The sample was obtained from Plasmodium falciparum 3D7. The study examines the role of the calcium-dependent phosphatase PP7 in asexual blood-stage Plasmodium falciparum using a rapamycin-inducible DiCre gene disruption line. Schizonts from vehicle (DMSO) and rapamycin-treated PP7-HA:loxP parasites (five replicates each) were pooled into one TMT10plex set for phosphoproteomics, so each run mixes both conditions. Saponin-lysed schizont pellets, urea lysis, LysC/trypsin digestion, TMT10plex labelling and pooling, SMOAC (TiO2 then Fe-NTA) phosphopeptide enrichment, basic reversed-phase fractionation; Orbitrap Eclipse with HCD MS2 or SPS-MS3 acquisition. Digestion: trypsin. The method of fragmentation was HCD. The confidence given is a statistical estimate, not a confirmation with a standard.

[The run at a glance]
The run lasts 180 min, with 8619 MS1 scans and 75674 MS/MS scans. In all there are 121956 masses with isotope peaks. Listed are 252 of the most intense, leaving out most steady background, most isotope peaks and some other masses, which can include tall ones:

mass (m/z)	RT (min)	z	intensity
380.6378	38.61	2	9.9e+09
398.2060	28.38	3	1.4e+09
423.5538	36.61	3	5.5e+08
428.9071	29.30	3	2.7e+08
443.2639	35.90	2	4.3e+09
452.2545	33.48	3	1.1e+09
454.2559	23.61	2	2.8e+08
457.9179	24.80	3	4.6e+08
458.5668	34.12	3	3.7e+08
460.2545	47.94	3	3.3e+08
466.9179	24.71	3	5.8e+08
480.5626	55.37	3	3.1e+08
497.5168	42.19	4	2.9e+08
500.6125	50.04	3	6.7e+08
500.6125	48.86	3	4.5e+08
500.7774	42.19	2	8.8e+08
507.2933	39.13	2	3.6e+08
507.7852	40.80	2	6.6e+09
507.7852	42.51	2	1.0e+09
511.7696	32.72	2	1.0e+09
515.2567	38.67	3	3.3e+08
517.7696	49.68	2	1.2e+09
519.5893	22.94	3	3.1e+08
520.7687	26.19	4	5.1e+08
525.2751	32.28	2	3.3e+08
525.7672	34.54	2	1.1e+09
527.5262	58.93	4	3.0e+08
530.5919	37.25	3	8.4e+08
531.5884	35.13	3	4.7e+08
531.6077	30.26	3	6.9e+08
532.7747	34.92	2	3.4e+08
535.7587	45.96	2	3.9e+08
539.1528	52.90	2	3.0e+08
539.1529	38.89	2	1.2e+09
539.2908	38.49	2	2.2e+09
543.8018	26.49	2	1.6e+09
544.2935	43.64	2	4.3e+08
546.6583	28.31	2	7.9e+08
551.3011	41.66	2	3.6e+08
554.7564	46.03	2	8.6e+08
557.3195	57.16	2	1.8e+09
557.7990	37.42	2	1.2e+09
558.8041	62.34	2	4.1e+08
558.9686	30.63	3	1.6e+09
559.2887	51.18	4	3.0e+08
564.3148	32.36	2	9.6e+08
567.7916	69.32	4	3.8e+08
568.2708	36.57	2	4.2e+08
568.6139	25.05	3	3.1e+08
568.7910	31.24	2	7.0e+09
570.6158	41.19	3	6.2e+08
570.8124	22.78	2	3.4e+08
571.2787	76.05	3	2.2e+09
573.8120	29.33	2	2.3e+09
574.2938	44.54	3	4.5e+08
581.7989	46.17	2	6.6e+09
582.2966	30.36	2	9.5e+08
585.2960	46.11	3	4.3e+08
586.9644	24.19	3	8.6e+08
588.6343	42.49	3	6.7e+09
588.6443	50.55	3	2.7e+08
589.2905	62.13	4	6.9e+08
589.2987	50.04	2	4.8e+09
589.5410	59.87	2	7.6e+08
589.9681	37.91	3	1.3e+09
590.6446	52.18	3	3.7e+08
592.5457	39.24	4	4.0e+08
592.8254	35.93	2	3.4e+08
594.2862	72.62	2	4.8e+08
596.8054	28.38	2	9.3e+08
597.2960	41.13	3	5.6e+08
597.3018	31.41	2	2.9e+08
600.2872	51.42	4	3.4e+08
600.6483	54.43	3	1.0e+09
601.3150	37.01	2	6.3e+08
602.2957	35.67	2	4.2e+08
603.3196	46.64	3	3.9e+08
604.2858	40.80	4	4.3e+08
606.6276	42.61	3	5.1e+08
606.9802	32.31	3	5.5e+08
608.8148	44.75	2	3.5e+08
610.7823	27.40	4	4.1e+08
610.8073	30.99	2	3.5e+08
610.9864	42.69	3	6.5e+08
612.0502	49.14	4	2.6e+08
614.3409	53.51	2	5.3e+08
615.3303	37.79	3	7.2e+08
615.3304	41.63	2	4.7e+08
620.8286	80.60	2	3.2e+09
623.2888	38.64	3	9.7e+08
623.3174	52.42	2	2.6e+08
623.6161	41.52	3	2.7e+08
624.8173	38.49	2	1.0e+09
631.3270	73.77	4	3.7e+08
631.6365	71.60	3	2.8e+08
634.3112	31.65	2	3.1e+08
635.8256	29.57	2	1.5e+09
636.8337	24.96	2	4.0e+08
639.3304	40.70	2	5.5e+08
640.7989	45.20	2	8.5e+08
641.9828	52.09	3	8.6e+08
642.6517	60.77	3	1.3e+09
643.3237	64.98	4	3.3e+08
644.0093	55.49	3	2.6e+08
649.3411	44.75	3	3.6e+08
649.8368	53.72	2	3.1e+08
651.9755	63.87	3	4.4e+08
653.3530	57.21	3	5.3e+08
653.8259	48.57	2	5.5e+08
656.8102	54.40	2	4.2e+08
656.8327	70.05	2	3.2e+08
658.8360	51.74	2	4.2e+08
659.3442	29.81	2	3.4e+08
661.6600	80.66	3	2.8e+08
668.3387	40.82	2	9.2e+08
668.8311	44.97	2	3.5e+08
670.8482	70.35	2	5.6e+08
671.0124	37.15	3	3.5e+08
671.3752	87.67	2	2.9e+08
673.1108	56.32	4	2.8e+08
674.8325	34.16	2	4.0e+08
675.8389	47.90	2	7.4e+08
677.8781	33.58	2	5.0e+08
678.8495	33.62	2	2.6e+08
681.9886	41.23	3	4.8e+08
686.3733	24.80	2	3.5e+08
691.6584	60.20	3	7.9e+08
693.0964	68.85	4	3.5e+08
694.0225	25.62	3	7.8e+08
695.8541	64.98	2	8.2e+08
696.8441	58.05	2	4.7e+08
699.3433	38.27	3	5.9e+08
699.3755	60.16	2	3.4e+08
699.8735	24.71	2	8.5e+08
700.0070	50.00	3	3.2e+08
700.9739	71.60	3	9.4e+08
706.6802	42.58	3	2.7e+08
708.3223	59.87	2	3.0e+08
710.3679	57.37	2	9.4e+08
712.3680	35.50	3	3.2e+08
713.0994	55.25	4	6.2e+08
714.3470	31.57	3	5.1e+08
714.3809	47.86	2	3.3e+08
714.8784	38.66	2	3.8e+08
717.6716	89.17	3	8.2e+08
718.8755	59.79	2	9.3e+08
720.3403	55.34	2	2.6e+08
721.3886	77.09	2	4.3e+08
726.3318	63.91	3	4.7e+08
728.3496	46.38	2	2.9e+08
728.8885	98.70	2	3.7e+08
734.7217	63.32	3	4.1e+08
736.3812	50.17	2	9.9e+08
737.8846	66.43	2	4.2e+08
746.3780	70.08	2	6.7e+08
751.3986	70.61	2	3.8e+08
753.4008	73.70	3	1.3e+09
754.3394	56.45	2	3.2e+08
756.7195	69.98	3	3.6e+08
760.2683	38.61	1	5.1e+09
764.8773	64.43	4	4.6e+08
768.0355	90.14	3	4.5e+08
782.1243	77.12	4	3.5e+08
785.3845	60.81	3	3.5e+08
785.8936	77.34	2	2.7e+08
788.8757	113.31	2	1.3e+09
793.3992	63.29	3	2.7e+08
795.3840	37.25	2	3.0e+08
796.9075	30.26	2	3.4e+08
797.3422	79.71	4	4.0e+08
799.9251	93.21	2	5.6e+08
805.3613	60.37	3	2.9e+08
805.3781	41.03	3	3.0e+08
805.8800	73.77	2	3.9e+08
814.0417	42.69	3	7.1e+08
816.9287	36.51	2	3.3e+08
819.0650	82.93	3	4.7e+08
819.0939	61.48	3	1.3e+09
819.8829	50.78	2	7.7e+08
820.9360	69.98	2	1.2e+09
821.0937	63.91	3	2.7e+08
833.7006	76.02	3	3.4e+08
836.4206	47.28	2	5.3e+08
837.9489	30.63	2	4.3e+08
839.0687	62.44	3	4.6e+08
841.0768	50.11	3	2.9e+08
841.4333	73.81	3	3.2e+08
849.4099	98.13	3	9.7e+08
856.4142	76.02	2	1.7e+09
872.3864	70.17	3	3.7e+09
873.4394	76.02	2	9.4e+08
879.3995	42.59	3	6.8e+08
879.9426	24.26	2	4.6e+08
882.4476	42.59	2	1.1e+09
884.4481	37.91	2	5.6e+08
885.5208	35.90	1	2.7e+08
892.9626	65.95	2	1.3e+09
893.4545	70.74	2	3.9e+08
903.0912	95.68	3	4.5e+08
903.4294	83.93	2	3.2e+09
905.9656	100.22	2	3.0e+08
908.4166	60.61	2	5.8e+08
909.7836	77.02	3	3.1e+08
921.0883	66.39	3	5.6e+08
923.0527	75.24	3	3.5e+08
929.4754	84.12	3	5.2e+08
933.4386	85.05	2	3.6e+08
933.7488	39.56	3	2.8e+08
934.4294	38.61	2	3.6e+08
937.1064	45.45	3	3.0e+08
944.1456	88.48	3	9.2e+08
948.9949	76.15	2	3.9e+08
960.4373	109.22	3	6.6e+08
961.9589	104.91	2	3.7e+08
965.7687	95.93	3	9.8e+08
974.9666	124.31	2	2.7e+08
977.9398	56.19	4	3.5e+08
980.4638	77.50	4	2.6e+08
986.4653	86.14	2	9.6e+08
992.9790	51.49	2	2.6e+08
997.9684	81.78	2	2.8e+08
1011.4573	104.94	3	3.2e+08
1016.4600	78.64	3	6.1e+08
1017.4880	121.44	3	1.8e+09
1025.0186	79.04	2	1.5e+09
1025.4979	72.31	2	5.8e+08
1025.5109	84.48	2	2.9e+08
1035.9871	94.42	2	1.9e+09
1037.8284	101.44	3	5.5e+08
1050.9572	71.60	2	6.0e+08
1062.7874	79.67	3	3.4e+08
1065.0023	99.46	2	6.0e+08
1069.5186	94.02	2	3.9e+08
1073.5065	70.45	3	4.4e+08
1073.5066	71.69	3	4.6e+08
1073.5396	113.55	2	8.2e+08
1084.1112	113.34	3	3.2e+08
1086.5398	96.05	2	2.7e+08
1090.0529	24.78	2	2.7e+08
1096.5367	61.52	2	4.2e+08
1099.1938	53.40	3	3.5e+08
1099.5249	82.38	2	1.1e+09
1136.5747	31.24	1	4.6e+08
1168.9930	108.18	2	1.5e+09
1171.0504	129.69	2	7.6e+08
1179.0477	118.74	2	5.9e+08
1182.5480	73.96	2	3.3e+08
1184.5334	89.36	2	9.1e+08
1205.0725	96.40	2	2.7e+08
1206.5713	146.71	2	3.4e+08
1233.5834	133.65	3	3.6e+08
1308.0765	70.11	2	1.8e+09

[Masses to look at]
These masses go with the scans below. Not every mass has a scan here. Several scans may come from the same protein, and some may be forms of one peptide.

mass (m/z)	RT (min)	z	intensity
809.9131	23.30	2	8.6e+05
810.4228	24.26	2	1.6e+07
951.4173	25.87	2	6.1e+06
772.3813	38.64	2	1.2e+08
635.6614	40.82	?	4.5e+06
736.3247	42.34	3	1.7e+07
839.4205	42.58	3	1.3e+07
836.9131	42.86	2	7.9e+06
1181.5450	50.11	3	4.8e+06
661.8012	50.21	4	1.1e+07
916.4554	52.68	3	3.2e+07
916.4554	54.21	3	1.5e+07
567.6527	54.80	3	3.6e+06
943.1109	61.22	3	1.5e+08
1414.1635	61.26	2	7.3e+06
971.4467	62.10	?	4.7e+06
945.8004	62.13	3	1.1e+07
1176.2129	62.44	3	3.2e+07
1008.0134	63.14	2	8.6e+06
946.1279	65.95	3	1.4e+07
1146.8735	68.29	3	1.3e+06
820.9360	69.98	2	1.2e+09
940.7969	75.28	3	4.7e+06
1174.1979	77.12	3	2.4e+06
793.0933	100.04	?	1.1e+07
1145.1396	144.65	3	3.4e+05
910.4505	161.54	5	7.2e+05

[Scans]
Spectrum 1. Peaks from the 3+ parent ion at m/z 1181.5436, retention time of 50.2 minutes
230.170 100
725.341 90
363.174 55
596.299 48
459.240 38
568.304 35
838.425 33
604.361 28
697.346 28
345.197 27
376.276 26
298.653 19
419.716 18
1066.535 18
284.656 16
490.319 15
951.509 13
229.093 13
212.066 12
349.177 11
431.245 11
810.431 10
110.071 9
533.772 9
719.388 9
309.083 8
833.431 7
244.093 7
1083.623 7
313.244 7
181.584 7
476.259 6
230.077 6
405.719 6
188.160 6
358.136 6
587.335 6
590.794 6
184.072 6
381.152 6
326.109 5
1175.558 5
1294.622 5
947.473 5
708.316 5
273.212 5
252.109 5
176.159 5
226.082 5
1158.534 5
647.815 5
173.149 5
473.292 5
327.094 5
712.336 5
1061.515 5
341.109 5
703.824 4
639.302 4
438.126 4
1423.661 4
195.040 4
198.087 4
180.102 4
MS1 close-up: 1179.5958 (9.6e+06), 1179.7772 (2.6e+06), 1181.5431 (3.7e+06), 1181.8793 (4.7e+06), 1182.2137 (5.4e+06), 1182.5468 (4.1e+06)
Peptide call: [TMT6plex]-DNHEILDNNEIM[Oxidation]NNNENVNNNNDNNK[TMT6plex] (confidence 0.99)
Source protein: histone acetyltransferase (PF3D7_0416400, C0H4A7)
Fragment annotation: immonium H = 110.071; int. NE-H2O = 226.082; int. NN = 229.093; int. DN = 230.077; whole tag = 230.170; int. NE = 244.093; int. NH = 252.109; b3++ = 298.653; b1 = 345.197; int. NNE = 358.136; b4++ = 363.174; y1 = 376.276; int. NHE = 381.152; b5++ = 419.716; a2 = 431.245; b2 = 459.240; y2-NH3 = 473.292; b6++ = 476.259; y2 = 490.319; b7++ = 533.772; a3 = 568.304; y3-NH3 = 587.335; b8++ = 590.794; b3 = 596.299; y3 = 604.361; b9-NH3++ = 639.302; b9++ = 647.815; a4 = 697.346; b10-NH3++ = 703.824; b4-NH3 = 708.316; b10++ = 712.336; y4 = 719.388; b4 = 725.341; a5 = 810.431; y5 = 833.431; b5 = 838.425; y6 = 947.473; b6 = 951.509; y7 = 1061.515; b7 = 1066.535; y8-NH3 = 1158.534; y8 = 1175.558; b9 = 1294.622; b10 = 1423.661

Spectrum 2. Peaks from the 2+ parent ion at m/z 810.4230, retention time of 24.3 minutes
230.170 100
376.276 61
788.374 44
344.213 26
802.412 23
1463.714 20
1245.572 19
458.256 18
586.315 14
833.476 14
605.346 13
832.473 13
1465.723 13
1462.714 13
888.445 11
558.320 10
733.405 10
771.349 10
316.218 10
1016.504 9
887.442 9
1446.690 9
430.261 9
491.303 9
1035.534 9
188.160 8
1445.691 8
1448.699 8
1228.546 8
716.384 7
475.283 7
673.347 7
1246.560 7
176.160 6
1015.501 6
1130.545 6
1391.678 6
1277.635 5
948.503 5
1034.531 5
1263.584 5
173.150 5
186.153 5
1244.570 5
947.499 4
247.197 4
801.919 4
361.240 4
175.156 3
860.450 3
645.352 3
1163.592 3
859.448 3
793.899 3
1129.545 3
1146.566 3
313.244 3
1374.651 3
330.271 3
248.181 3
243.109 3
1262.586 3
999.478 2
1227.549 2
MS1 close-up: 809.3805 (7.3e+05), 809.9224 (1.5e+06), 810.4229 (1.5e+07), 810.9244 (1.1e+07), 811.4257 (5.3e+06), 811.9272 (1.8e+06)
Peptide call: [TMT6plex]-NNQSDVQNDK[TMT6plex] (confidence 0.99)
Source protein: histone acetyltransferase (PF3D7_0416400, C0H4A7)
Fragment annotation: whole tag = 230.170; int. NQ = 243.109; a1 = 316.218; b1 = 344.213; y1 = 376.276; a2 = 430.261; b2 = 458.256; y2 = 491.303; a3 = 558.320; b3 = 586.315; y3 = 605.346; a4 = 645.352; b4 = 673.347; y4-NH3 = 716.384; y4 = 733.405; b5-NH3 = 771.349; b5 = 788.374; y5 = 832.473; y5 isotope = 833.476; a6 = 859.448; a6 isotope = 860.450; b6 = 887.442; y6 = 947.499; b7 = 1015.501; y7 = 1034.531; b8 = 1129.545; b9-NH3 = 1227.549; b9 = 1244.570

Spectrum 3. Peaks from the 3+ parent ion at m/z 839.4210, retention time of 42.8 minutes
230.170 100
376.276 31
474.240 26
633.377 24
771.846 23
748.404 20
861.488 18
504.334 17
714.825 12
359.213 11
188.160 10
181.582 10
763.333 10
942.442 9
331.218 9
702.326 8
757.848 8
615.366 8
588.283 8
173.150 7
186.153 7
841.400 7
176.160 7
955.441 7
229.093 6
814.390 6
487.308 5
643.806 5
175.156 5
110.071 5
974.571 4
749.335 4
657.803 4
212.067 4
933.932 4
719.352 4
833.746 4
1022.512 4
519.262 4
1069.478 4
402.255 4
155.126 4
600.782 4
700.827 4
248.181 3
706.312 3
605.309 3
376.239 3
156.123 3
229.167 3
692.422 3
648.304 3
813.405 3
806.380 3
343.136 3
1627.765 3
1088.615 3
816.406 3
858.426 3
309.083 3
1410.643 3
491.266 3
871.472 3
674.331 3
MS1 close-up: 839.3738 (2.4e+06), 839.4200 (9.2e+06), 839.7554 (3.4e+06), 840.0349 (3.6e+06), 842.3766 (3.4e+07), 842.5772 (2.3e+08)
Peptide call: [TMT6plex]-EDNNRNNNNNNILDEQK[TMT6plex] (confidence 0.99)
Source protein: histone acetyltransferase (PF3D7_0416400, C0H4A7)
Fragment annotation: int. NN = 229.093; whole tag = 230.170; a1 = 331.218; int. NNN = 343.136; b1 = 359.213; y1 = 376.276; b2 = 474.240; y2-NH3 = 487.308; y2 = 504.334; b3 = 588.283; b8++ = 600.782; y3-H2O = 615.366; y3 = 633.377; b9++ = 657.803; a4 = 674.331; b4 = 702.326; b10-NH3++ = 706.312; b10++ = 714.825; y4 = 748.404; b11-NH3++ = 763.333; b11++ = 771.846; parent-NH3+++ = 833.746; b5-NH3 = 841.400; b5 = 858.426; y5 = 861.488; b14-NH3++ = 933.932; b14++ = 942.442; b6-NH3 = 955.441; y6 = 974.571; b7-NH3 = 1069.478; y7 = 1088.615; b10-H2O = 1410.643

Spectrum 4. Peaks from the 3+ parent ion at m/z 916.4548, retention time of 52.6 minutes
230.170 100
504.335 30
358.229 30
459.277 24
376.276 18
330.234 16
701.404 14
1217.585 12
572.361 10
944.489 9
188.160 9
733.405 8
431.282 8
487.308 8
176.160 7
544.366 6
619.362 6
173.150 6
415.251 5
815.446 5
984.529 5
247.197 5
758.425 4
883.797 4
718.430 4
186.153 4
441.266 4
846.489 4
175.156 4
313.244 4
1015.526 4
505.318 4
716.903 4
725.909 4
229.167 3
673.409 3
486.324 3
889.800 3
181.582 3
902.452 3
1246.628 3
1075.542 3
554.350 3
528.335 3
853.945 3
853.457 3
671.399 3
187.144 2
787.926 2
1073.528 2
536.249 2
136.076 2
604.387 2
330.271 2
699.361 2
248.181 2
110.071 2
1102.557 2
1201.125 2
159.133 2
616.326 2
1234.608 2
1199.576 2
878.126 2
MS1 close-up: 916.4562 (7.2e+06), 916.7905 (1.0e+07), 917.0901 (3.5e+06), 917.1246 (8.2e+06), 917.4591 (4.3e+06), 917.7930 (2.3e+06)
Peptide call: [TMT6plex]-QTIEGGEASDK[TMT6plex]C[Carbamidomethyl]S[Phospho]INDQK[TMT6plex] (confidence 0.99)
Source protein: histone acetyltransferase (PF3D7_0416400, C0H4A7)
Fragment annotation: whole tag = 230.170; a1 = 330.234; b1 = 358.229; y1 = 376.276; a2 = 431.282; b2-H2O = 441.266; b2 = 459.277; y2-H2O = 486.324; y2-NH3 = 487.308; y2 = 504.335; a3 = 544.366; b3-H2O = 554.350; b3 = 572.361; y3 = 619.362; a4 = 673.409; b4 = 701.404; y8-H3PO4++ = 716.903; y4 = 733.405; b5 = 758.425; b11++ = 787.926; b6 = 815.446; y5 = 846.489; y11-H3PO4++ = 853.457; parent-H3PO4+++ = 883.797; b7 = 944.489; b8 = 1015.526; b16-H3PO4++ = 1073.528; y7-H3PO4 = 1075.542; b9 = 1102.557; b10-H2O = 1199.576; b10 = 1217.585

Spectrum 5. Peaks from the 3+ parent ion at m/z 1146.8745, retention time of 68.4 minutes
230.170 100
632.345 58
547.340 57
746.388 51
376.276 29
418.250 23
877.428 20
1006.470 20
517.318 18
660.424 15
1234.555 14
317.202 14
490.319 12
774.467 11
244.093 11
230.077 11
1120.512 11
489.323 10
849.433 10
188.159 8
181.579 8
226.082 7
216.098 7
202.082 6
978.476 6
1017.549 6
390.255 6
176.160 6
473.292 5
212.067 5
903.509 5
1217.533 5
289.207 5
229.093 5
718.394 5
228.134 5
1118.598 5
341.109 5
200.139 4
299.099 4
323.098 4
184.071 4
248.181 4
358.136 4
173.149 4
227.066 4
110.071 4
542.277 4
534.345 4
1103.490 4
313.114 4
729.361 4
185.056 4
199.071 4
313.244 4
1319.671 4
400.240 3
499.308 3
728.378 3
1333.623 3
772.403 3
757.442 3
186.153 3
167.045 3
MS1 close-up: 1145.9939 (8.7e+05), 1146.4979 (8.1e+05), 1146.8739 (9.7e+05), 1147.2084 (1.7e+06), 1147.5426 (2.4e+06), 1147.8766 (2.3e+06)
Peptide call: [TMT6plex]-STVDNMENNVNDSNLNESNTNENIGNK[TMT6plex] (confidence 0.99)
Source protein: histone acetyltransferase (PF3D7_0416400, C0H4A7)
Fragment annotation: int. SN-H2O = 184.071; int. NL-CO = 200.139; int. SN = 202.082; int. NT = 216.098; int. EN-H2O = 226.082; int. NL = 228.134; int. NN = 229.093; int. DN = 230.077; whole tag = 230.170; int. EN = 244.093; a1 = 289.207; b1 = 317.202; int. ENN = 358.136; y1 = 376.276; a2 = 390.255; b2-H2O = 400.240; b2 = 418.250; y2-NH3 = 473.292; a3 = 489.323; y2 = 490.319; b3-H2O = 499.308; b3 = 517.318; y3 = 547.340; b4 = 632.345; y4 = 660.424; a5 = 718.394; b5-H2O = 728.378; b5-NH3 = 729.361; b5 = 746.388; y5-NH3 = 757.442; y5 = 774.467; a6 = 849.433; b6 = 877.428; y6 = 903.509; a7 = 978.476; b7 = 1006.470; y7 = 1017.549; b8-NH3 = 1103.490; y8 = 1118.598; b8 = 1120.512; b9-NH3 = 1217.533; b9 = 1234.555; y10 = 1319.671; b10 = 1333.623

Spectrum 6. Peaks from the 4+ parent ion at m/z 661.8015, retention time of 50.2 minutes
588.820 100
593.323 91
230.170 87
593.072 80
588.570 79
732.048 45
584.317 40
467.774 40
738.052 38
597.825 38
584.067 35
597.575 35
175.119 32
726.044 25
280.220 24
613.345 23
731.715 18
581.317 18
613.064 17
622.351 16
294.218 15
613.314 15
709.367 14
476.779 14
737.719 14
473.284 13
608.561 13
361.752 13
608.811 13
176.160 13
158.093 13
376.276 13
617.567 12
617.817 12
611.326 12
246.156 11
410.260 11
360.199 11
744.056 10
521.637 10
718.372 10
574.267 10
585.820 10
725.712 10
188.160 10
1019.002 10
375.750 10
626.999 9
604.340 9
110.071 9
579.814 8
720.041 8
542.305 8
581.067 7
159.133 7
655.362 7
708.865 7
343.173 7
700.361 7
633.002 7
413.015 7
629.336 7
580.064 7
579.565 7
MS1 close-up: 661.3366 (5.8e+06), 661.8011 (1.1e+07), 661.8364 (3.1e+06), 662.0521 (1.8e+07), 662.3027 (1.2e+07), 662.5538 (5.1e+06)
Peptide call: [TMT6plex]-K[TMT6plex]YS[Phospho]DSK[TMT6plex]NS[Phospho]C[Carbamidomethyl]SS[Phospho]INAR (confidence 0.45); else [TMT6plex]-K[TMT6plex]YS[Phospho]DS[Phospho]K[TMT6plex]NSC[Carbamidomethyl]SS[Phospho]INAR (confidence 0.15); else [TMT6plex]-K[TMT6plex]YS[Phospho]DSK[TMT6plex]NS[Phospho]C[Carbamidomethyl]S[Phospho]SINAR (confidence 0.10); else [TMT6plex]-K[TMT6plex]YSDS[Phospho]K[TMT6plex]NS[Phospho]C[Carbamidomethyl]SS[Phospho]INAR (confidence 0.10)
Source protein: histone acetyltransferase (PF3D7_0416400, C0H4A7), if the peptide is right
Fragment annotation (top candidate): y1-NH3 = 158.093; y1 = 175.119; whole tag = 230.170; y2 = 246.156; b1++ = 294.218; y3-NH3 = 343.173; y3 = 360.199; b2++ = 375.750; b3-H3PO4++ = 410.260; b4-H3PO4++ = 467.774; y4 = 473.284; y5-H3PO4 = 542.305; y6-H3PO4 = 629.336

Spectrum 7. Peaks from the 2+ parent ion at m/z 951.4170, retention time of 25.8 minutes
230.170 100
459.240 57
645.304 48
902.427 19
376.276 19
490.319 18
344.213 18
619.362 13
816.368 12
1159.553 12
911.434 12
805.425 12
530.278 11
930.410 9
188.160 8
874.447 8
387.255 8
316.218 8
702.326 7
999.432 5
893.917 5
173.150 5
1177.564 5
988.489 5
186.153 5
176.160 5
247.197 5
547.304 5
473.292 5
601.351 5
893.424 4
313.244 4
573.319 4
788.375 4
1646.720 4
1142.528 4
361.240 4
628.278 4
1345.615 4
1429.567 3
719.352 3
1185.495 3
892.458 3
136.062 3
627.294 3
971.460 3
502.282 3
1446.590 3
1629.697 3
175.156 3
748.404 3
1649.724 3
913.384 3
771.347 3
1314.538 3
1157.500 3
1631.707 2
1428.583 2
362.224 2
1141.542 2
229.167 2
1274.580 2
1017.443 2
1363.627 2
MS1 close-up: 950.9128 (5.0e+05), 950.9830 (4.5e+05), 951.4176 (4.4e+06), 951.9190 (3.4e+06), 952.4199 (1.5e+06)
Peptide call: [TMT6plex]-NDADGNNS[Phospho]GEENK[TMT6plex] (confidence 0.99)
Source protein: histone acetyltransferase (PF3D7_0416400, C0H4A7)
Fragment annotation: whole tag = 230.170; a1 = 316.218; b1 = 344.213; y1 = 376.276; b2 = 459.240; y2-NH3 = 473.292; y2 = 490.319; a3 = 502.282; b3 = 530.278; y3-H2O = 601.351; y3 = 619.362; b4-H2O = 627.294; b4-NH3 = 628.278; b4 = 645.304; b5 = 702.326; y4 = 748.404; a6 = 788.375; y5 = 805.425; b6 = 816.368; y6-H3PO4 = 874.447; parent-H3PO4++ = 902.427; b7-NH3 = 913.384; b7 = 930.410; y7-H3PO4 = 988.489; b8-H3PO4 = 999.432; y9-H3PO4 = 1159.553; b10-H3PO4 = 1185.495; y10-H3PO4 = 1274.580; b11-H3PO4 = 1314.538; y11-H3PO4 = 1345.615; b12-H3PO4 = 1428.583

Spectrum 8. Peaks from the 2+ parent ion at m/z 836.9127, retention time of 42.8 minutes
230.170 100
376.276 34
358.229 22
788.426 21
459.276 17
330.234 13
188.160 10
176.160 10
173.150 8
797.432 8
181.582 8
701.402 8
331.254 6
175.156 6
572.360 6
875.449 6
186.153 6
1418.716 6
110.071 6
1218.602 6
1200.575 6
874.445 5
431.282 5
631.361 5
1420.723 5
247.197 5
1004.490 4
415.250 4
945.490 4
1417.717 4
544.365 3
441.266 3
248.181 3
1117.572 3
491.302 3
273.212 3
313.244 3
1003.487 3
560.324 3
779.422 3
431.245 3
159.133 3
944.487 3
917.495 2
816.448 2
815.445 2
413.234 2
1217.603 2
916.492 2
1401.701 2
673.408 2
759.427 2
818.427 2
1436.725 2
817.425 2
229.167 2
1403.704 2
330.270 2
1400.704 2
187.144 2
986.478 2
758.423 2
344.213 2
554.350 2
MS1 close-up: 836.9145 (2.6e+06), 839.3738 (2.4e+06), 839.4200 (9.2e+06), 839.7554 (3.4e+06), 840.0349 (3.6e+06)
Against scan 4, the neutral mass is about 1074.53 Da lighter. The peaks in common include that scan's b1, b2, b3, b4, b5, b6, b7 and y1.
Peptide call: [TMT6plex]-QTIEGGEAS[Phospho]DK[TMT6plex] (confidence 0.99)
Source protein: histone acetyltransferase (PF3D7_0416400, C0H4A7)
Fragment annotation: whole tag = 230.170; a1 = 330.234; b1 = 358.229; y1 = 376.276; a2 = 431.282; b2-H2O = 441.266; b2 = 459.276; y2 = 491.302; a3 = 544.365; b3-H2O = 554.350; y3-H3PO4 = 560.324; b3 = 572.360; y4-H3PO4 = 631.361; a4 = 673.408; b4 = 701.402; b5 = 758.423; b6-H2O = 797.432; b6 = 815.445; b6 isotope = 816.448; y6-H3PO4 = 817.425; y6-H3PO4 isotope = 818.427; y7-H3PO4 = 874.445; a7 = 916.492; a7 isotope = 917.495; b7 = 944.487; y8-H3PO4 = 1003.487

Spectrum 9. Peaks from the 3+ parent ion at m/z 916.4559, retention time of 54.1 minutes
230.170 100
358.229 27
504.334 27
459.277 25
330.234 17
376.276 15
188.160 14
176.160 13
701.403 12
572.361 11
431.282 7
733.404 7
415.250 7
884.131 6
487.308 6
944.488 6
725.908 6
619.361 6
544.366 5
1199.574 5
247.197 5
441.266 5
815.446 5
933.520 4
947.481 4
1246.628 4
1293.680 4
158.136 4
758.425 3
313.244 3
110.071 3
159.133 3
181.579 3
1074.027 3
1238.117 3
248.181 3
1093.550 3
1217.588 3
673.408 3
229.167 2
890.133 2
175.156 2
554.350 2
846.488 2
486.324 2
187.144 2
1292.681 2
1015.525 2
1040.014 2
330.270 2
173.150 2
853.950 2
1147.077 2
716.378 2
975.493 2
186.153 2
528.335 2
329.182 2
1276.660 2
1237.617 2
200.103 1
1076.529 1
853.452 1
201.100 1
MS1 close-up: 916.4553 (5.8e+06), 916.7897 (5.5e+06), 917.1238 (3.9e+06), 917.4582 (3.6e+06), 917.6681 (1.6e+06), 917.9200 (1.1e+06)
Same precursor as scan 4, but 2 min later. A modification may sit on another residue here, which would move the fragments between the two sites. Shared peaks include that scan's b6, b7, b8, y1, y2, y3, y4 and y5.
Peptide call: [TMT6plex]-QTIEGGEAS[Phospho]DK[TMT6plex]C[Carbamidomethyl]SINDQK[TMT6plex] (confidence 0.99)
Source protein: histone acetyltransferase (PF3D7_0416400, C0H4A7)
Fragment annotation: whole tag = 230.170; a1 = 330.234; b1 = 358.229; y1 = 376.276; a2 = 431.282; b2-H2O = 441.266; b2 = 459.277; y2-H2O = 486.324; y2-NH3 = 487.308; y2 = 504.334; a3 = 544.366; b3-H2O = 554.350; b3 = 572.361; y3 = 619.361; a4 = 673.408; b4 = 701.403; y4-NH3 = 716.378; y8++ = 725.908; y4 = 733.404; b5 = 758.425; b6 = 815.446; y5 = 846.488; y11-H3PO4++ = 853.452; y11-H3PO4++ isotope = 853.950; y6 = 933.520; b7 = 944.488; b8 = 1015.525; y7-NH3 = 1076.529; y7 = 1093.550; b10-H3PO4 = 1199.574

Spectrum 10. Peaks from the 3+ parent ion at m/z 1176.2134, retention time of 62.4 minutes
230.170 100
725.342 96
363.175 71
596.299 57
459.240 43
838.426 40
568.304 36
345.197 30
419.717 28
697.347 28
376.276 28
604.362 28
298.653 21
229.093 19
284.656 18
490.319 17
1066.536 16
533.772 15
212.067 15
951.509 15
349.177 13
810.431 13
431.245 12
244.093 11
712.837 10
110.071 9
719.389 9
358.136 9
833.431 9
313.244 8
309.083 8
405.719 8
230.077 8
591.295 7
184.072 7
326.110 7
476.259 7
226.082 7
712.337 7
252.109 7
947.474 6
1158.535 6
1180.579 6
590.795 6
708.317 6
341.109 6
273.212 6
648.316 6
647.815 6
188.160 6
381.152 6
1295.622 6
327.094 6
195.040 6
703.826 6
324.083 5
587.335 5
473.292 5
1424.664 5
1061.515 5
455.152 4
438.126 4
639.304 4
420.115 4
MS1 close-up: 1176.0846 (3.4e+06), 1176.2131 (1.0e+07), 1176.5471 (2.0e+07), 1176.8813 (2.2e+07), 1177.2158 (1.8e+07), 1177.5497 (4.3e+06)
Compared with scan 1, the neutral mass is about 15.99 Da lighter. The peaks in common include that scan's b10++, y1, y2, y3, y4, y5, y6 and y7.
Peptide call: [TMT6plex]-DNHEILDNNEIMNNNENVNNNNDNNK[TMT6plex] (confidence 0.99)
Source protein: histone acetyltransferase (PF3D7_0416400, C0H4A7)
Fragment annotation: immonium H = 110.071; int. NE-H2O = 226.082; int. NN = 229.093; int. DN = 230.077; whole tag = 230.170; int. NE = 244.093; int. NH = 252.109; b3++ = 298.653; b1 = 345.197; int. NNE = 358.136; b4++ = 363.175; y1 = 376.276; int. NHE = 381.152; b5++ = 419.717; a2 = 431.245; b2 = 459.240; y2-NH3 = 473.292; b6++ = 476.259; y2 = 490.319; b7++ = 533.772; a3 = 568.304; y3-NH3 = 587.335; b8++ = 590.795; b8++ isotope = 591.295; b3 = 596.299; y3 = 604.362; b9-NH3++ = 639.304; b9++ = 647.815; b9++ isotope = 648.316; a4 = 697.347; b10-NH3++ = 703.826; b4-NH3 = 708.317; b10++ = 712.337; b10++ isotope = 712.837; y4 = 719.389; b4 = 725.342; a5 = 810.431; y5 = 833.431; b5 = 838.426; y6 = 947.474; b6 = 951.509; y7 = 1061.515; b7 = 1066.536; y8-NH3 = 1158.535; b8 = 1180.579

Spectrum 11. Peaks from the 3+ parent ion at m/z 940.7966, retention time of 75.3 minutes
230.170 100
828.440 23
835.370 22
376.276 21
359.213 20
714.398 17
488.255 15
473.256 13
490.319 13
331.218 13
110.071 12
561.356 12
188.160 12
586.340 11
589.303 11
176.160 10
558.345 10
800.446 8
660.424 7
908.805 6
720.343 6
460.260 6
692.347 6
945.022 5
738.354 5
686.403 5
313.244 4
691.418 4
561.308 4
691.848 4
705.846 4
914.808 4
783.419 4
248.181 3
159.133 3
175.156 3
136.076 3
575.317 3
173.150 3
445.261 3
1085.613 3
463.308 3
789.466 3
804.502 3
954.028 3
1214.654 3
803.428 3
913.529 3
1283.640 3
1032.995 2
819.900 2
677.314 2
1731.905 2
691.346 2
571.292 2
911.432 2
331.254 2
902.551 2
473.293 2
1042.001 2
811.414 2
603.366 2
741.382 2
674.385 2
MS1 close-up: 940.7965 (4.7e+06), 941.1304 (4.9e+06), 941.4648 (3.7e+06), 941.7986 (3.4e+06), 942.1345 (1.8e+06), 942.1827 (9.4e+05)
Peptide call: [TMT6plex]-EETMNGC[Carbamidomethyl]K[TMT6plex]VEGGS[Phospho]LEVANK[TMT6plex] isolated at M+1 (confidence 0.90)
Source protein: histone acetyltransferase (PF3D7_0416400, C0H4A7)
Fragment annotation: whole tag = 230.170; a1 = 331.218; b1 = 359.213; y1 = 376.276; a2 = 460.260; y2-NH3 = 473.293; b2 = 488.255; y2 = 490.319; a3 = 561.308; y3 = 561.356; b3-H2O = 571.292; int. GC[Carbamidomethyl]K[TMT6plex] = 575.317; b3 = 589.303; y4 = 660.424; int. GC[Carbamidomethyl]K[TMT6plex]V = 674.385; a4 = 692.347; b4 = 720.343; y5 = 789.466; y6 = 902.551; y9-H3PO4 = 1085.613; y10-H3PO4 = 1214.654

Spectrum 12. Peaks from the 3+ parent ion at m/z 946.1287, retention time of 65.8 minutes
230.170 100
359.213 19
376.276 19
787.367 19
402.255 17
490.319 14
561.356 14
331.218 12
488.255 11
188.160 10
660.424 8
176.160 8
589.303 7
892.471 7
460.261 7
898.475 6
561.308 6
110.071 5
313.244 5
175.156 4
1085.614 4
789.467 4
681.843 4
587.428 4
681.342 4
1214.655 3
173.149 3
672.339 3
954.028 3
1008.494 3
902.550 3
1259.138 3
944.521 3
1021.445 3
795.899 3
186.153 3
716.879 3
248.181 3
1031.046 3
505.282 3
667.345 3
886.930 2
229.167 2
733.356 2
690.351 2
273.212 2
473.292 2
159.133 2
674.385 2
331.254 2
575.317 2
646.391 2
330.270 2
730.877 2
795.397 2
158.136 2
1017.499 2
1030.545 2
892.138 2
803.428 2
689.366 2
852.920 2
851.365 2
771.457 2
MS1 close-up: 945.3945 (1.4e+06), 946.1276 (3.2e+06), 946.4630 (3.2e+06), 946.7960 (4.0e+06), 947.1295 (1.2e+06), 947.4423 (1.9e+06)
Peptide call: [TMT6plex]-EETM[Oxidation]NGC[Carbamidomethyl]K[TMT6plex]VEGGS[Phospho]LEVANK[TMT6plex] isolated at M+1 (confidence 0.90)
Source protein: histone acetyltransferase (PF3D7_0416400, C0H4A7)
Fragment annotation: whole tag = 230.170; a1 = 331.218; b1 = 359.213; y1 = 376.276; a2 = 460.261; y2-NH3 = 473.292; b2 = 488.255; y2 = 490.319; a3 = 561.308; y3 = 561.356; int. GC[Carbamidomethyl]K[TMT6plex] = 575.317; b3 = 589.303; y4 = 660.424; b4-CH4SO = 672.339; int. GC[Carbamidomethyl]K[TMT6plex]V = 674.385; y5-H2O = 771.457; y5 = 789.467; y6 = 902.550; y14-H3PO4++ = 944.521; y9-H3PO4 = 1085.614; y10-H3PO4 = 1214.655

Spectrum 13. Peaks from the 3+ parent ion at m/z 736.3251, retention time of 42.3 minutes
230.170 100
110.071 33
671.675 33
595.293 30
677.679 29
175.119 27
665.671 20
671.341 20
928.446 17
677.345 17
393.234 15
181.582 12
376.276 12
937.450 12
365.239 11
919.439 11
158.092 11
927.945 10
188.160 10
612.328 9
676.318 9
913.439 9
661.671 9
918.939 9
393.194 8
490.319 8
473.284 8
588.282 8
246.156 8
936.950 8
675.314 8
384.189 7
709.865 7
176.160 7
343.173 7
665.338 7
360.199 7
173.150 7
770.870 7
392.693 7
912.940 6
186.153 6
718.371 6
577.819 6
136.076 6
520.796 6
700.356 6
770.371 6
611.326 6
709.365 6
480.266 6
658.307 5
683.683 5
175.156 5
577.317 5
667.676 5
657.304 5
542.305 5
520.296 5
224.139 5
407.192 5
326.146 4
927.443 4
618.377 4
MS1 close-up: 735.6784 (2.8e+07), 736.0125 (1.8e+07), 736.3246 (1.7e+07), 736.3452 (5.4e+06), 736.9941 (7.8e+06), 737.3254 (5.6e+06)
Peptide call: [TMT6plex]-YSDSK[TMT6plex]NSC[Carbamidomethyl]S[Phospho]S[Phospho]INAR (confidence 0.70); else [TMT6plex]-YSDSK[TMT6plex]NS[Phospho]C[Carbamidomethyl]SS[Phospho]INAR (confidence 0.25)
Source protein: histone acetyltransferase (PF3D7_0416400, C0H4A7)
Fragment annotation (top candidate): immonium Y = 136.076; y1-NH3 = 158.092; y1 = 175.119; whole tag = 230.170; y2 = 246.156; y3-NH3 = 343.173; y3 = 360.199; a1 = 365.239; b1 = 393.234; y4 = 473.284; b2 = 480.266; b5++ = 520.296; b5++ isotope = 520.796; y5-H3PO4 = 542.305; b6++ = 577.317; b6++ isotope = 577.819; b3 = 595.293

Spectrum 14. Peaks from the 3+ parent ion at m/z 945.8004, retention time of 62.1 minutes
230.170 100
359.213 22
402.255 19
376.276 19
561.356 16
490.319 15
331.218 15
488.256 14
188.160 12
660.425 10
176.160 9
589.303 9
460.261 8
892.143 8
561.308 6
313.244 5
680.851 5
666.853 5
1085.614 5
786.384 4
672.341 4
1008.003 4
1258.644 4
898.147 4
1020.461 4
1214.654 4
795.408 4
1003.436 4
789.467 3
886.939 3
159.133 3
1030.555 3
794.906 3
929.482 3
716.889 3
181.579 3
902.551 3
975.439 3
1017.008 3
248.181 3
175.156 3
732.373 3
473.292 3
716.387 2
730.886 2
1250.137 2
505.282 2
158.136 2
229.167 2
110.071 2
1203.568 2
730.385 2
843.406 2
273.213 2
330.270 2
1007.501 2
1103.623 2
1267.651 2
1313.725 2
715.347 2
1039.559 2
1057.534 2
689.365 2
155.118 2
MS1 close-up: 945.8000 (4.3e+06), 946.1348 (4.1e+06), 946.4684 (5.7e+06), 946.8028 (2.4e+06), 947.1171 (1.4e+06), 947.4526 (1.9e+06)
Peptide call: [TMT6plex]-EETM[Oxidation]NGC[Carbamidomethyl]K[TMT6plex]VEGGS[Phospho]LEVANK[TMT6plex] (confidence 0.99)
Source protein: histone acetyltransferase (PF3D7_0416400, C0H4A7)
Fragment annotation: whole tag = 230.170; a1 = 331.218; b1 = 359.213; y1 = 376.276; a2 = 460.261; y2-NH3 = 473.292; b2 = 488.256; y2 = 490.319; a3 = 561.308; y3 = 561.356; b3 = 589.303; y4 = 660.425; b4-CH4SO = 672.341; int. NGC[Carbamidomethyl]K[TMT6plex] = 689.365; b5-CH4SO = 786.384; y5 = 789.467; b6-CH4SO = 843.406; y6 = 902.551; b7-CH4SO = 1003.436; y9-H3PO4 = 1085.614; y10-H3PO4 = 1214.654; y11-H3PO4 = 1313.725

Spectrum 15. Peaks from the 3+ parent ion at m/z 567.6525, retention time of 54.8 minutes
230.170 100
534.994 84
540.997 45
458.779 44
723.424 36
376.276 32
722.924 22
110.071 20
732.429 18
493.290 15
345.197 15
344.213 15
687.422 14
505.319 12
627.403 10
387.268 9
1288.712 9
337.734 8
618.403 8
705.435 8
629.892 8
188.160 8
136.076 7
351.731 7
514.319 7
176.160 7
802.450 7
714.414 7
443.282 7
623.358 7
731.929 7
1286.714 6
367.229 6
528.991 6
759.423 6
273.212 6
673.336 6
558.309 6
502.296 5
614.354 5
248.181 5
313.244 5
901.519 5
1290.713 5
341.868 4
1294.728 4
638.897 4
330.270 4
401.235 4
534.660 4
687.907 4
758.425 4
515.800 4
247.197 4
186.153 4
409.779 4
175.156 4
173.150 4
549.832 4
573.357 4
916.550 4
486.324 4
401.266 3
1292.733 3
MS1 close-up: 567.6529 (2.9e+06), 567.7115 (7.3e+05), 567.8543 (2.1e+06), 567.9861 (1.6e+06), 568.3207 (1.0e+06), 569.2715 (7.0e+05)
Peptide call: [TMT6plex]-DK[TMT6plex]VN[Deamidated]S[Phospho]IEK[TMT6plex] (confidence 0.90)
Source protein: histone acetyltransferase (PF3D7_0416400, C0H4A7)
Fragment annotation: whole tag = 230.170; y4-H3PO4++ = 344.213; b1 = 345.197; b2++ = 351.731; y1 = 376.276; b3++ = 401.266; b4++ = 458.779; b5-H3PO4++ = 493.290; y2 = 505.319; parent-H3PO4+++ = 534.994; b6-H3PO4++ = 549.832; b7-H3PO4++ = 614.354; y3 = 618.403; y7-H3PO4++ = 629.892; y4-H3PO4 = 687.422; y5-H3PO4 = 802.450; y6-H3PO4 = 901.519; b4 = 916.550

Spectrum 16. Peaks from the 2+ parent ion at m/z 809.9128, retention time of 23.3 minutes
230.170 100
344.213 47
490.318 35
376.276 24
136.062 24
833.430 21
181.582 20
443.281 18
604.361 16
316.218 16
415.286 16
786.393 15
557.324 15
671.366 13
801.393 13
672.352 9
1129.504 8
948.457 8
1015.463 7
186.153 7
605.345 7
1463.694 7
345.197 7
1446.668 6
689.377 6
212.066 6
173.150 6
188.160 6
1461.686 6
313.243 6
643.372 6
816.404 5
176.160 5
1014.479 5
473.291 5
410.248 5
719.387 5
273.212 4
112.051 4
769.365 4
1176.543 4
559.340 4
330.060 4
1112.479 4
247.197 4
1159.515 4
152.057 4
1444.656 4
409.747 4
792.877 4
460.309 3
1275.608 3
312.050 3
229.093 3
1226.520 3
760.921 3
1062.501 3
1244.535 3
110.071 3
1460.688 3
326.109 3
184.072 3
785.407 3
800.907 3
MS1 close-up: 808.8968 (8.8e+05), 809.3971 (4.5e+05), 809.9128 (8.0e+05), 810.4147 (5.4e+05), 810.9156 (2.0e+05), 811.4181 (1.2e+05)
Relative to scan 10, this peptide measures about 1907.81 Da lighter. Recurring here: scan 10's y1, y2, y3, y4 and y5.
Peptide call: [TMT6plex]-NVNNN[Deamidated]NDNNK[TMT6plex] (confidence 0.99)
Source protein: histone acetyltransferase (PF3D7_0416400, C0H4A7)
Fragment annotation: int. NN = 229.093; whole tag = 230.170; a1 = 316.218; b1 = 344.213; y1 = 376.276; a2 = 415.286; b2 = 443.281; y2-NH3 = 473.291; y2 = 490.318; b3 = 557.324; y3 = 604.361; a4 = 643.372; b4 = 671.366; y4 = 719.387; b5-NH3 = 769.365; b5 = 786.393; parent-H2O++ = 800.907; parent-NH3++ = 801.393; y5-NH3 = 816.404; y5 = 833.430; y6 = 948.457; b7 = 1015.463; y7 = 1062.501; b8-NH3 = 1112.479; b8 = 1129.504; y8-NH3 = 1159.515; y8 = 1176.543; b9-NH3 = 1226.520; y9 = 1275.608

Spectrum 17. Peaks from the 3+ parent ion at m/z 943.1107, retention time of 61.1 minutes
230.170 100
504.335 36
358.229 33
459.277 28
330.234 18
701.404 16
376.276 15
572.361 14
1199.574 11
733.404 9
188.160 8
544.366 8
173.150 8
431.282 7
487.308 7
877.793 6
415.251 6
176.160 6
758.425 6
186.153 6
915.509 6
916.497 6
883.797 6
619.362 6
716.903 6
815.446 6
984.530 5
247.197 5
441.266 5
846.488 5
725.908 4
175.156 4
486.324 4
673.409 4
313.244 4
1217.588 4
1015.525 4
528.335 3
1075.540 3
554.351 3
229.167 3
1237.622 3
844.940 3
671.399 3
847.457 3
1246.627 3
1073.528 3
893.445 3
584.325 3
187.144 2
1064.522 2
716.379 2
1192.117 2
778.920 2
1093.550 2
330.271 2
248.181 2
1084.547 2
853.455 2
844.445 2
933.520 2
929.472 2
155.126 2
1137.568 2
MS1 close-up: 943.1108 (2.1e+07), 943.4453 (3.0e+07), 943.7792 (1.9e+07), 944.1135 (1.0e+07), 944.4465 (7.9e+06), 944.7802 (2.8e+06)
Relative to scan 9, this peptide measures about 79.96 Da heavier. The peaks in common include that scan's b5, b6, b8, y1, y2, y3, y4 and y5.
Peptide call: [TMT6plex]-QTIEGGEAS[Phospho]DK[TMT6plex]C[Carbamidomethyl]S[Phospho]INDQK[TMT6plex] (confidence 0.99)
Source protein: histone acetyltransferase (PF3D7_0416400, C0H4A7)
Fragment annotation: whole tag = 230.170; a1 = 330.234; b1 = 358.229; y1 = 376.276; a2 = 431.282; b2-H2O = 441.266; b2 = 459.277; y2-H2O = 486.324; y2-NH3 = 487.308; y2 = 504.335; a3 = 544.366; b3-H2O = 554.351; b3 = 572.361; y3 = 619.362; a4 = 673.409; b4 = 701.404; y4-NH3 = 716.379; y8-H3PO4++ = 716.903; y4 = 733.404; b5 = 758.425; b11-H3PO4++ = 778.920; b6 = 815.446; y5 = 846.488; y6-H3PO4 = 915.509; b8 = 1015.525; y7-H3PO4 = 1075.540; b9-H3PO4 = 1084.547; b10-H3PO4 = 1199.574

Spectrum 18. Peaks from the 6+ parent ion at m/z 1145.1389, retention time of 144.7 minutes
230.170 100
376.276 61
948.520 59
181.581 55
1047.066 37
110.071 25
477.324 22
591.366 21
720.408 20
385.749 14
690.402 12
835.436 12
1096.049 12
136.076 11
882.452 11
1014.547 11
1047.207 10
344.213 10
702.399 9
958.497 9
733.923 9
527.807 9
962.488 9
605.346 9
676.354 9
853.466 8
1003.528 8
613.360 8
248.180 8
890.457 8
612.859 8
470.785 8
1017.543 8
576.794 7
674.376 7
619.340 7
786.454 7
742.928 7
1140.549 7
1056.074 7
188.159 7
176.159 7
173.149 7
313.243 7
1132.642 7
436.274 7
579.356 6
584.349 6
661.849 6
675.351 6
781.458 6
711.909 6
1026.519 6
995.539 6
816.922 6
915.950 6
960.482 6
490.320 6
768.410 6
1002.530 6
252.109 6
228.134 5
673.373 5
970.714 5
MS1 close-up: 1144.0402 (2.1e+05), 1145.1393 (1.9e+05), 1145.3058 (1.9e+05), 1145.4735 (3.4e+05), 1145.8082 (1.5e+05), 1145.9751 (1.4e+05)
Peptide call: unknown

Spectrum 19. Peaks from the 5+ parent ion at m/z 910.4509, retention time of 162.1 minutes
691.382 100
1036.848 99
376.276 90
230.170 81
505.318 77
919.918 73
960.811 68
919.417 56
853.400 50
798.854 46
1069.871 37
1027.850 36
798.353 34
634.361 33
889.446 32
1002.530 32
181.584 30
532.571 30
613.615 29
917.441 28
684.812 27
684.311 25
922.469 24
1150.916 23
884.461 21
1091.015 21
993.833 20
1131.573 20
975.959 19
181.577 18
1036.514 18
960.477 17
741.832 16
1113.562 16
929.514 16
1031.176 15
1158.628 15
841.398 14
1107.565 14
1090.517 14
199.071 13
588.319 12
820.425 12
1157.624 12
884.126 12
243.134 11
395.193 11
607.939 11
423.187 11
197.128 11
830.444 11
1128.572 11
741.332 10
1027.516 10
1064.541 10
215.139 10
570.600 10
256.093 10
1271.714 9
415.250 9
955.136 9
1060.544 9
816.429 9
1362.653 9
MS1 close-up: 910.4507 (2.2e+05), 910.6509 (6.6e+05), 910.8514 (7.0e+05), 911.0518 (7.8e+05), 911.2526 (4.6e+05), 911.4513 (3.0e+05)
Peptide call: [TMT6plex]-GQGHEDERNDNNIEIVEIK[TMT6plex]DDVEVIEIS[Phospho]EGEEK[TMT6plex] (confidence 0.99)
Source protein: histone acetyltransferase (PF3D7_0416400, C0H4A7)
Fragment annotation: whole tag = 230.170; y1 = 376.276; b2 = 415.250; y2 = 505.318; b12+++ = 532.571; int. K[TMT6plex]DD = 588.319; y3 = 634.361; b10++ = 684.311; b10++ isotope = 684.812; y4 = 691.382; b11++ = 741.332; b11++ isotope = 741.832; b12++ = 798.353; b12++ isotope = 798.854; y5 = 820.425; b6 = 853.400; y6-H3PO4 = 889.446; b14++ = 919.417; b14++ isotope = 919.918; b21+++ = 960.477; b15++ = 975.959; y7-H3PO4 = 1002.530; b23+++ = 1036.514; y8-H3PO4 = 1131.573

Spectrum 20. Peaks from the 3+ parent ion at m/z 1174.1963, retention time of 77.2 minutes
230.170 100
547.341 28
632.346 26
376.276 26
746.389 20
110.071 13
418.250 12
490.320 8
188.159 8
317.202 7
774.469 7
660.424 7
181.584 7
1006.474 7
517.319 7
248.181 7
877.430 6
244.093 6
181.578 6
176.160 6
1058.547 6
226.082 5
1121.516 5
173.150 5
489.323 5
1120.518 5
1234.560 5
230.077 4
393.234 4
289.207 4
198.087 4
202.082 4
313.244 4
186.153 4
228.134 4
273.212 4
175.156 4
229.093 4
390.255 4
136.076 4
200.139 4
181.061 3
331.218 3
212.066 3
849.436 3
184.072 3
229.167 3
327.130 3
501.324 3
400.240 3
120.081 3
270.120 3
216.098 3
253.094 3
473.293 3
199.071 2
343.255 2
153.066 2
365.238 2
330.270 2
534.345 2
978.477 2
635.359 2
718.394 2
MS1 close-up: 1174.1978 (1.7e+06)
Peptide call: [TMT6plex]-STVDNMENNVNDSNLNES[Phospho]NTNENIGNK[TMT6plex] isolated at M+2 (confidence 0.35); else [TMT6plex]-STVDNMENNVNDSNLNESNT[Phospho]NENIGNK[TMT6plex] isolated at M+2 (confidence 0.30); else [TMT6plex]-STVDNMENNVNDS[Phospho]NLNESNTNENIGNK[TMT6plex] isolated at M+2 (confidence 0.25)
Source protein: histone acetyltransferase (PF3D7_0416400, C0H4A7)
Fragment annotation (top candidate): int. SN-H2O = 184.072; int. NT-H2O = 198.087; int. NL-CO = 200.139; int. SN = 202.082; int. NT = 216.098; int. EN-H2O = 226.082; int. NL = 228.134; int. NN = 229.093; int. DN = 230.077; whole tag = 230.170; int. EN = 244.093; a1 = 289.207; b1 = 317.202; y1 = 376.276; a2 = 390.255; b2-H2O = 400.240; b2 = 418.250; y2-NH3 = 473.293; a3 = 489.323; y2 = 490.320; b3 = 517.319; y3 = 547.341; b4 = 632.346; y4 = 660.424; a5 = 718.394; b5 = 746.389; y5 = 774.469; a6 = 849.436; b6 = 877.430; a7 = 978.477; b7 = 1006.474; b8 = 1120.518; b8 isotope = 1121.516; b9 = 1234.560

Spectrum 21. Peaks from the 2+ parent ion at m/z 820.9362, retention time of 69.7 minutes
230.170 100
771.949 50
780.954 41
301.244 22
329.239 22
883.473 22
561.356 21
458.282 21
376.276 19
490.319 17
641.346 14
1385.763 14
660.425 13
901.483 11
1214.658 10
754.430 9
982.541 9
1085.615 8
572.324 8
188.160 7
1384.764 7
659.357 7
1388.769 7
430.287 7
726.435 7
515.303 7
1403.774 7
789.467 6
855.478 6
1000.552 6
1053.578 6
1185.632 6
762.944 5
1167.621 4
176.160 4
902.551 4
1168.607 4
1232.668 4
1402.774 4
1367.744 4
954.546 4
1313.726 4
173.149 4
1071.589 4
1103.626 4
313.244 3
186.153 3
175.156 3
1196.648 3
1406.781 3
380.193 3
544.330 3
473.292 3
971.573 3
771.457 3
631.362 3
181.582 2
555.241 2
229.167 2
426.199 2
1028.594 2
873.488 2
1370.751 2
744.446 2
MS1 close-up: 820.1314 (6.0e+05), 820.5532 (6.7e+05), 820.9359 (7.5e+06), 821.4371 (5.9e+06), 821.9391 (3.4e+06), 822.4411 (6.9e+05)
Against scan 14, the neutral mass is about 1194.52 Da lighter. Shared peaks include that scan's y1, y2, y3, y4, y5 and y6.
Peptide call: [TMT6plex]-VEGGS[Phospho]LEVANK[TMT6plex] (confidence 0.99)
Source protein: histone acetyltransferase (PF3D7_0416400, C0H4A7)
Fragment annotation: whole tag = 230.170; a1 = 301.244; b1 = 329.239; y1 = 376.276; a2 = 430.287; b2 = 458.282; y2-NH3 = 473.292; y2 = 490.319; b3 = 515.303; y3-NH3 = 544.330; y3 = 561.356; b4 = 572.324; b5-H3PO4 = 641.346; y4 = 660.425; b6-H3PO4 = 754.430; y5-H2O = 771.457; parent-H3PO4++ = 771.949; y5 = 789.467; b7-H3PO4 = 883.473; y6 = 902.551; y7-H3PO4 = 971.573; b8-H3PO4 = 982.541; y8-H3PO4 = 1028.594; b9-H3PO4 = 1053.578; y9-H3PO4 = 1085.615; b10-H3PO4 = 1167.621; y10-H3PO4 = 1214.658

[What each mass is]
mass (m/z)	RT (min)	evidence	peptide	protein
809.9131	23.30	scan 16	[TMT6plex]-NVNNN[Deamidated]NDNNK[TMT6plex]	histone acetyltransferase (C0H4A7)
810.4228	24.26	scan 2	[TMT6plex]-NNQSDVQNDK[TMT6plex]	histone acetyltransferase (C0H4A7)
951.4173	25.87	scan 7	[TMT6plex]-NDADGNNS[Phospho]GEENK[TMT6plex]	histone acetyltransferase (C0H4A7)
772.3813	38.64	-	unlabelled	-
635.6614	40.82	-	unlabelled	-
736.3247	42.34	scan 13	[TMT6plex]-YSDSK[TMT6plex]NSC[Carbamidomethyl]S[Phospho]S[Phospho]INAR (site uncertain)	histone acetyltransferase (C0H4A7)
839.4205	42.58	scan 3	[TMT6plex]-EDNNRNNNNNNILDEQK[TMT6plex]	histone acetyltransferase (C0H4A7)
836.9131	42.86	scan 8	[TMT6plex]-QTIEGGEAS[Phospho]DK[TMT6plex]	histone acetyltransferase (C0H4A7)
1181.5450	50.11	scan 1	[TMT6plex]-DNHEILDNNEIM[Oxidation]NNNENVNNNNDNNK[TMT6plex]	histone acetyltransferase (C0H4A7)
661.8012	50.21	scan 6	[TMT6plex]-K[TMT6plex]YS[Phospho]DSK[TMT6plex]NS[Phospho]C[Carbamidomethyl]SS[Phospho]INAR (only a guess)	histone acetyltransferase (C0H4A7), if the peptide is right
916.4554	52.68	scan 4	[TMT6plex]-QTIEGGEASDK[TMT6plex]C[Carbamidomethyl]S[Phospho]INDQK[TMT6plex]	histone acetyltransferase (C0H4A7)
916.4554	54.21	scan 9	[TMT6plex]-QTIEGGEAS[Phospho]DK[TMT6plex]C[Carbamidomethyl]SINDQK[TMT6plex]	histone acetyltransferase (C0H4A7)
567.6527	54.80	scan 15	[TMT6plex]-DK[TMT6plex]VN[Deamidated]S[Phospho]IEK[TMT6plex]	histone acetyltransferase (C0H4A7)
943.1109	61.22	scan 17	[TMT6plex]-QTIEGGEAS[Phospho]DK[TMT6plex]C[Carbamidomethyl]S[Phospho]INDQK[TMT6plex]	histone acetyltransferase (C0H4A7)
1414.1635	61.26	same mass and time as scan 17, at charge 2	[TMT6plex]-QTIEGGEAS[Phospho]DK[TMT6plex]C[Carbamidomethyl]S[Phospho]INDQK[TMT6plex]	histone acetyltransferase (C0H4A7)
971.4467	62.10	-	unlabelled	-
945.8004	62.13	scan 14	[TMT6plex]-EETM[Oxidation]NGC[Carbamidomethyl]K[TMT6plex]VEGGS[Phospho]LEVANK[TMT6plex]	histone acetyltransferase (C0H4A7)
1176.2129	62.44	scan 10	[TMT6plex]-DNHEILDNNEIMNNNENVNNNNDNNK[TMT6plex]	histone acetyltransferase (C0H4A7)
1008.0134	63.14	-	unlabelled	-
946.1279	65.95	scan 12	[TMT6plex]-EETM[Oxidation]NGC[Carbamidomethyl]K[TMT6plex]VEGGS[Phospho]LEVANK[TMT6plex] isolated at M+1	histone acetyltransferase (C0H4A7)
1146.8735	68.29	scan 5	[TMT6plex]-STVDNMENNVNDSNLNESNTNENIGNK[TMT6plex]	histone acetyltransferase (C0H4A7)
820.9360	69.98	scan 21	[TMT6plex]-VEGGS[Phospho]LEVANK[TMT6plex]	histone acetyltransferase (C0H4A7)
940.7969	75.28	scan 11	[TMT6plex]-EETMNGC[Carbamidomethyl]K[TMT6plex]VEGGS[Phospho]LEVANK[TMT6plex] isolated at M+1	histone acetyltransferase (C0H4A7)
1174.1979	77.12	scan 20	[TMT6plex]-STVDNMENNVNDSNLNES[Phospho]NTNENIGNK[TMT6plex] isolated at M+2 (site uncertain)	histone acetyltransferase (C0H4A7)
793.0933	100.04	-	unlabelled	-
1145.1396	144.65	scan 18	unlabelled	-
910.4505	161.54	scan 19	[TMT6plex]-GQGHEDERNDNNIEIVEIK[TMT6plex]DDVEVIEIS[Phospho]EGEEK[TMT6plex]	histone acetyltransferase (C0H4A7)

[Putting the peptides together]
- Scans 1, 2, 3, 4, 5, 7, 8, 9, 10, 11, 12, 13, 14, 15, 16, 17, 19, 20 and 21: 13 peptides of histone acetyltransferase (PF3D7_0416400, C0H4A7). These scans cover residues 343-395, 439-452, 477-489, 547-564, 702-720, 757-766, 824-856, 958-974 and 978-985 of its 1259 residues. Scan 6 may belong here too.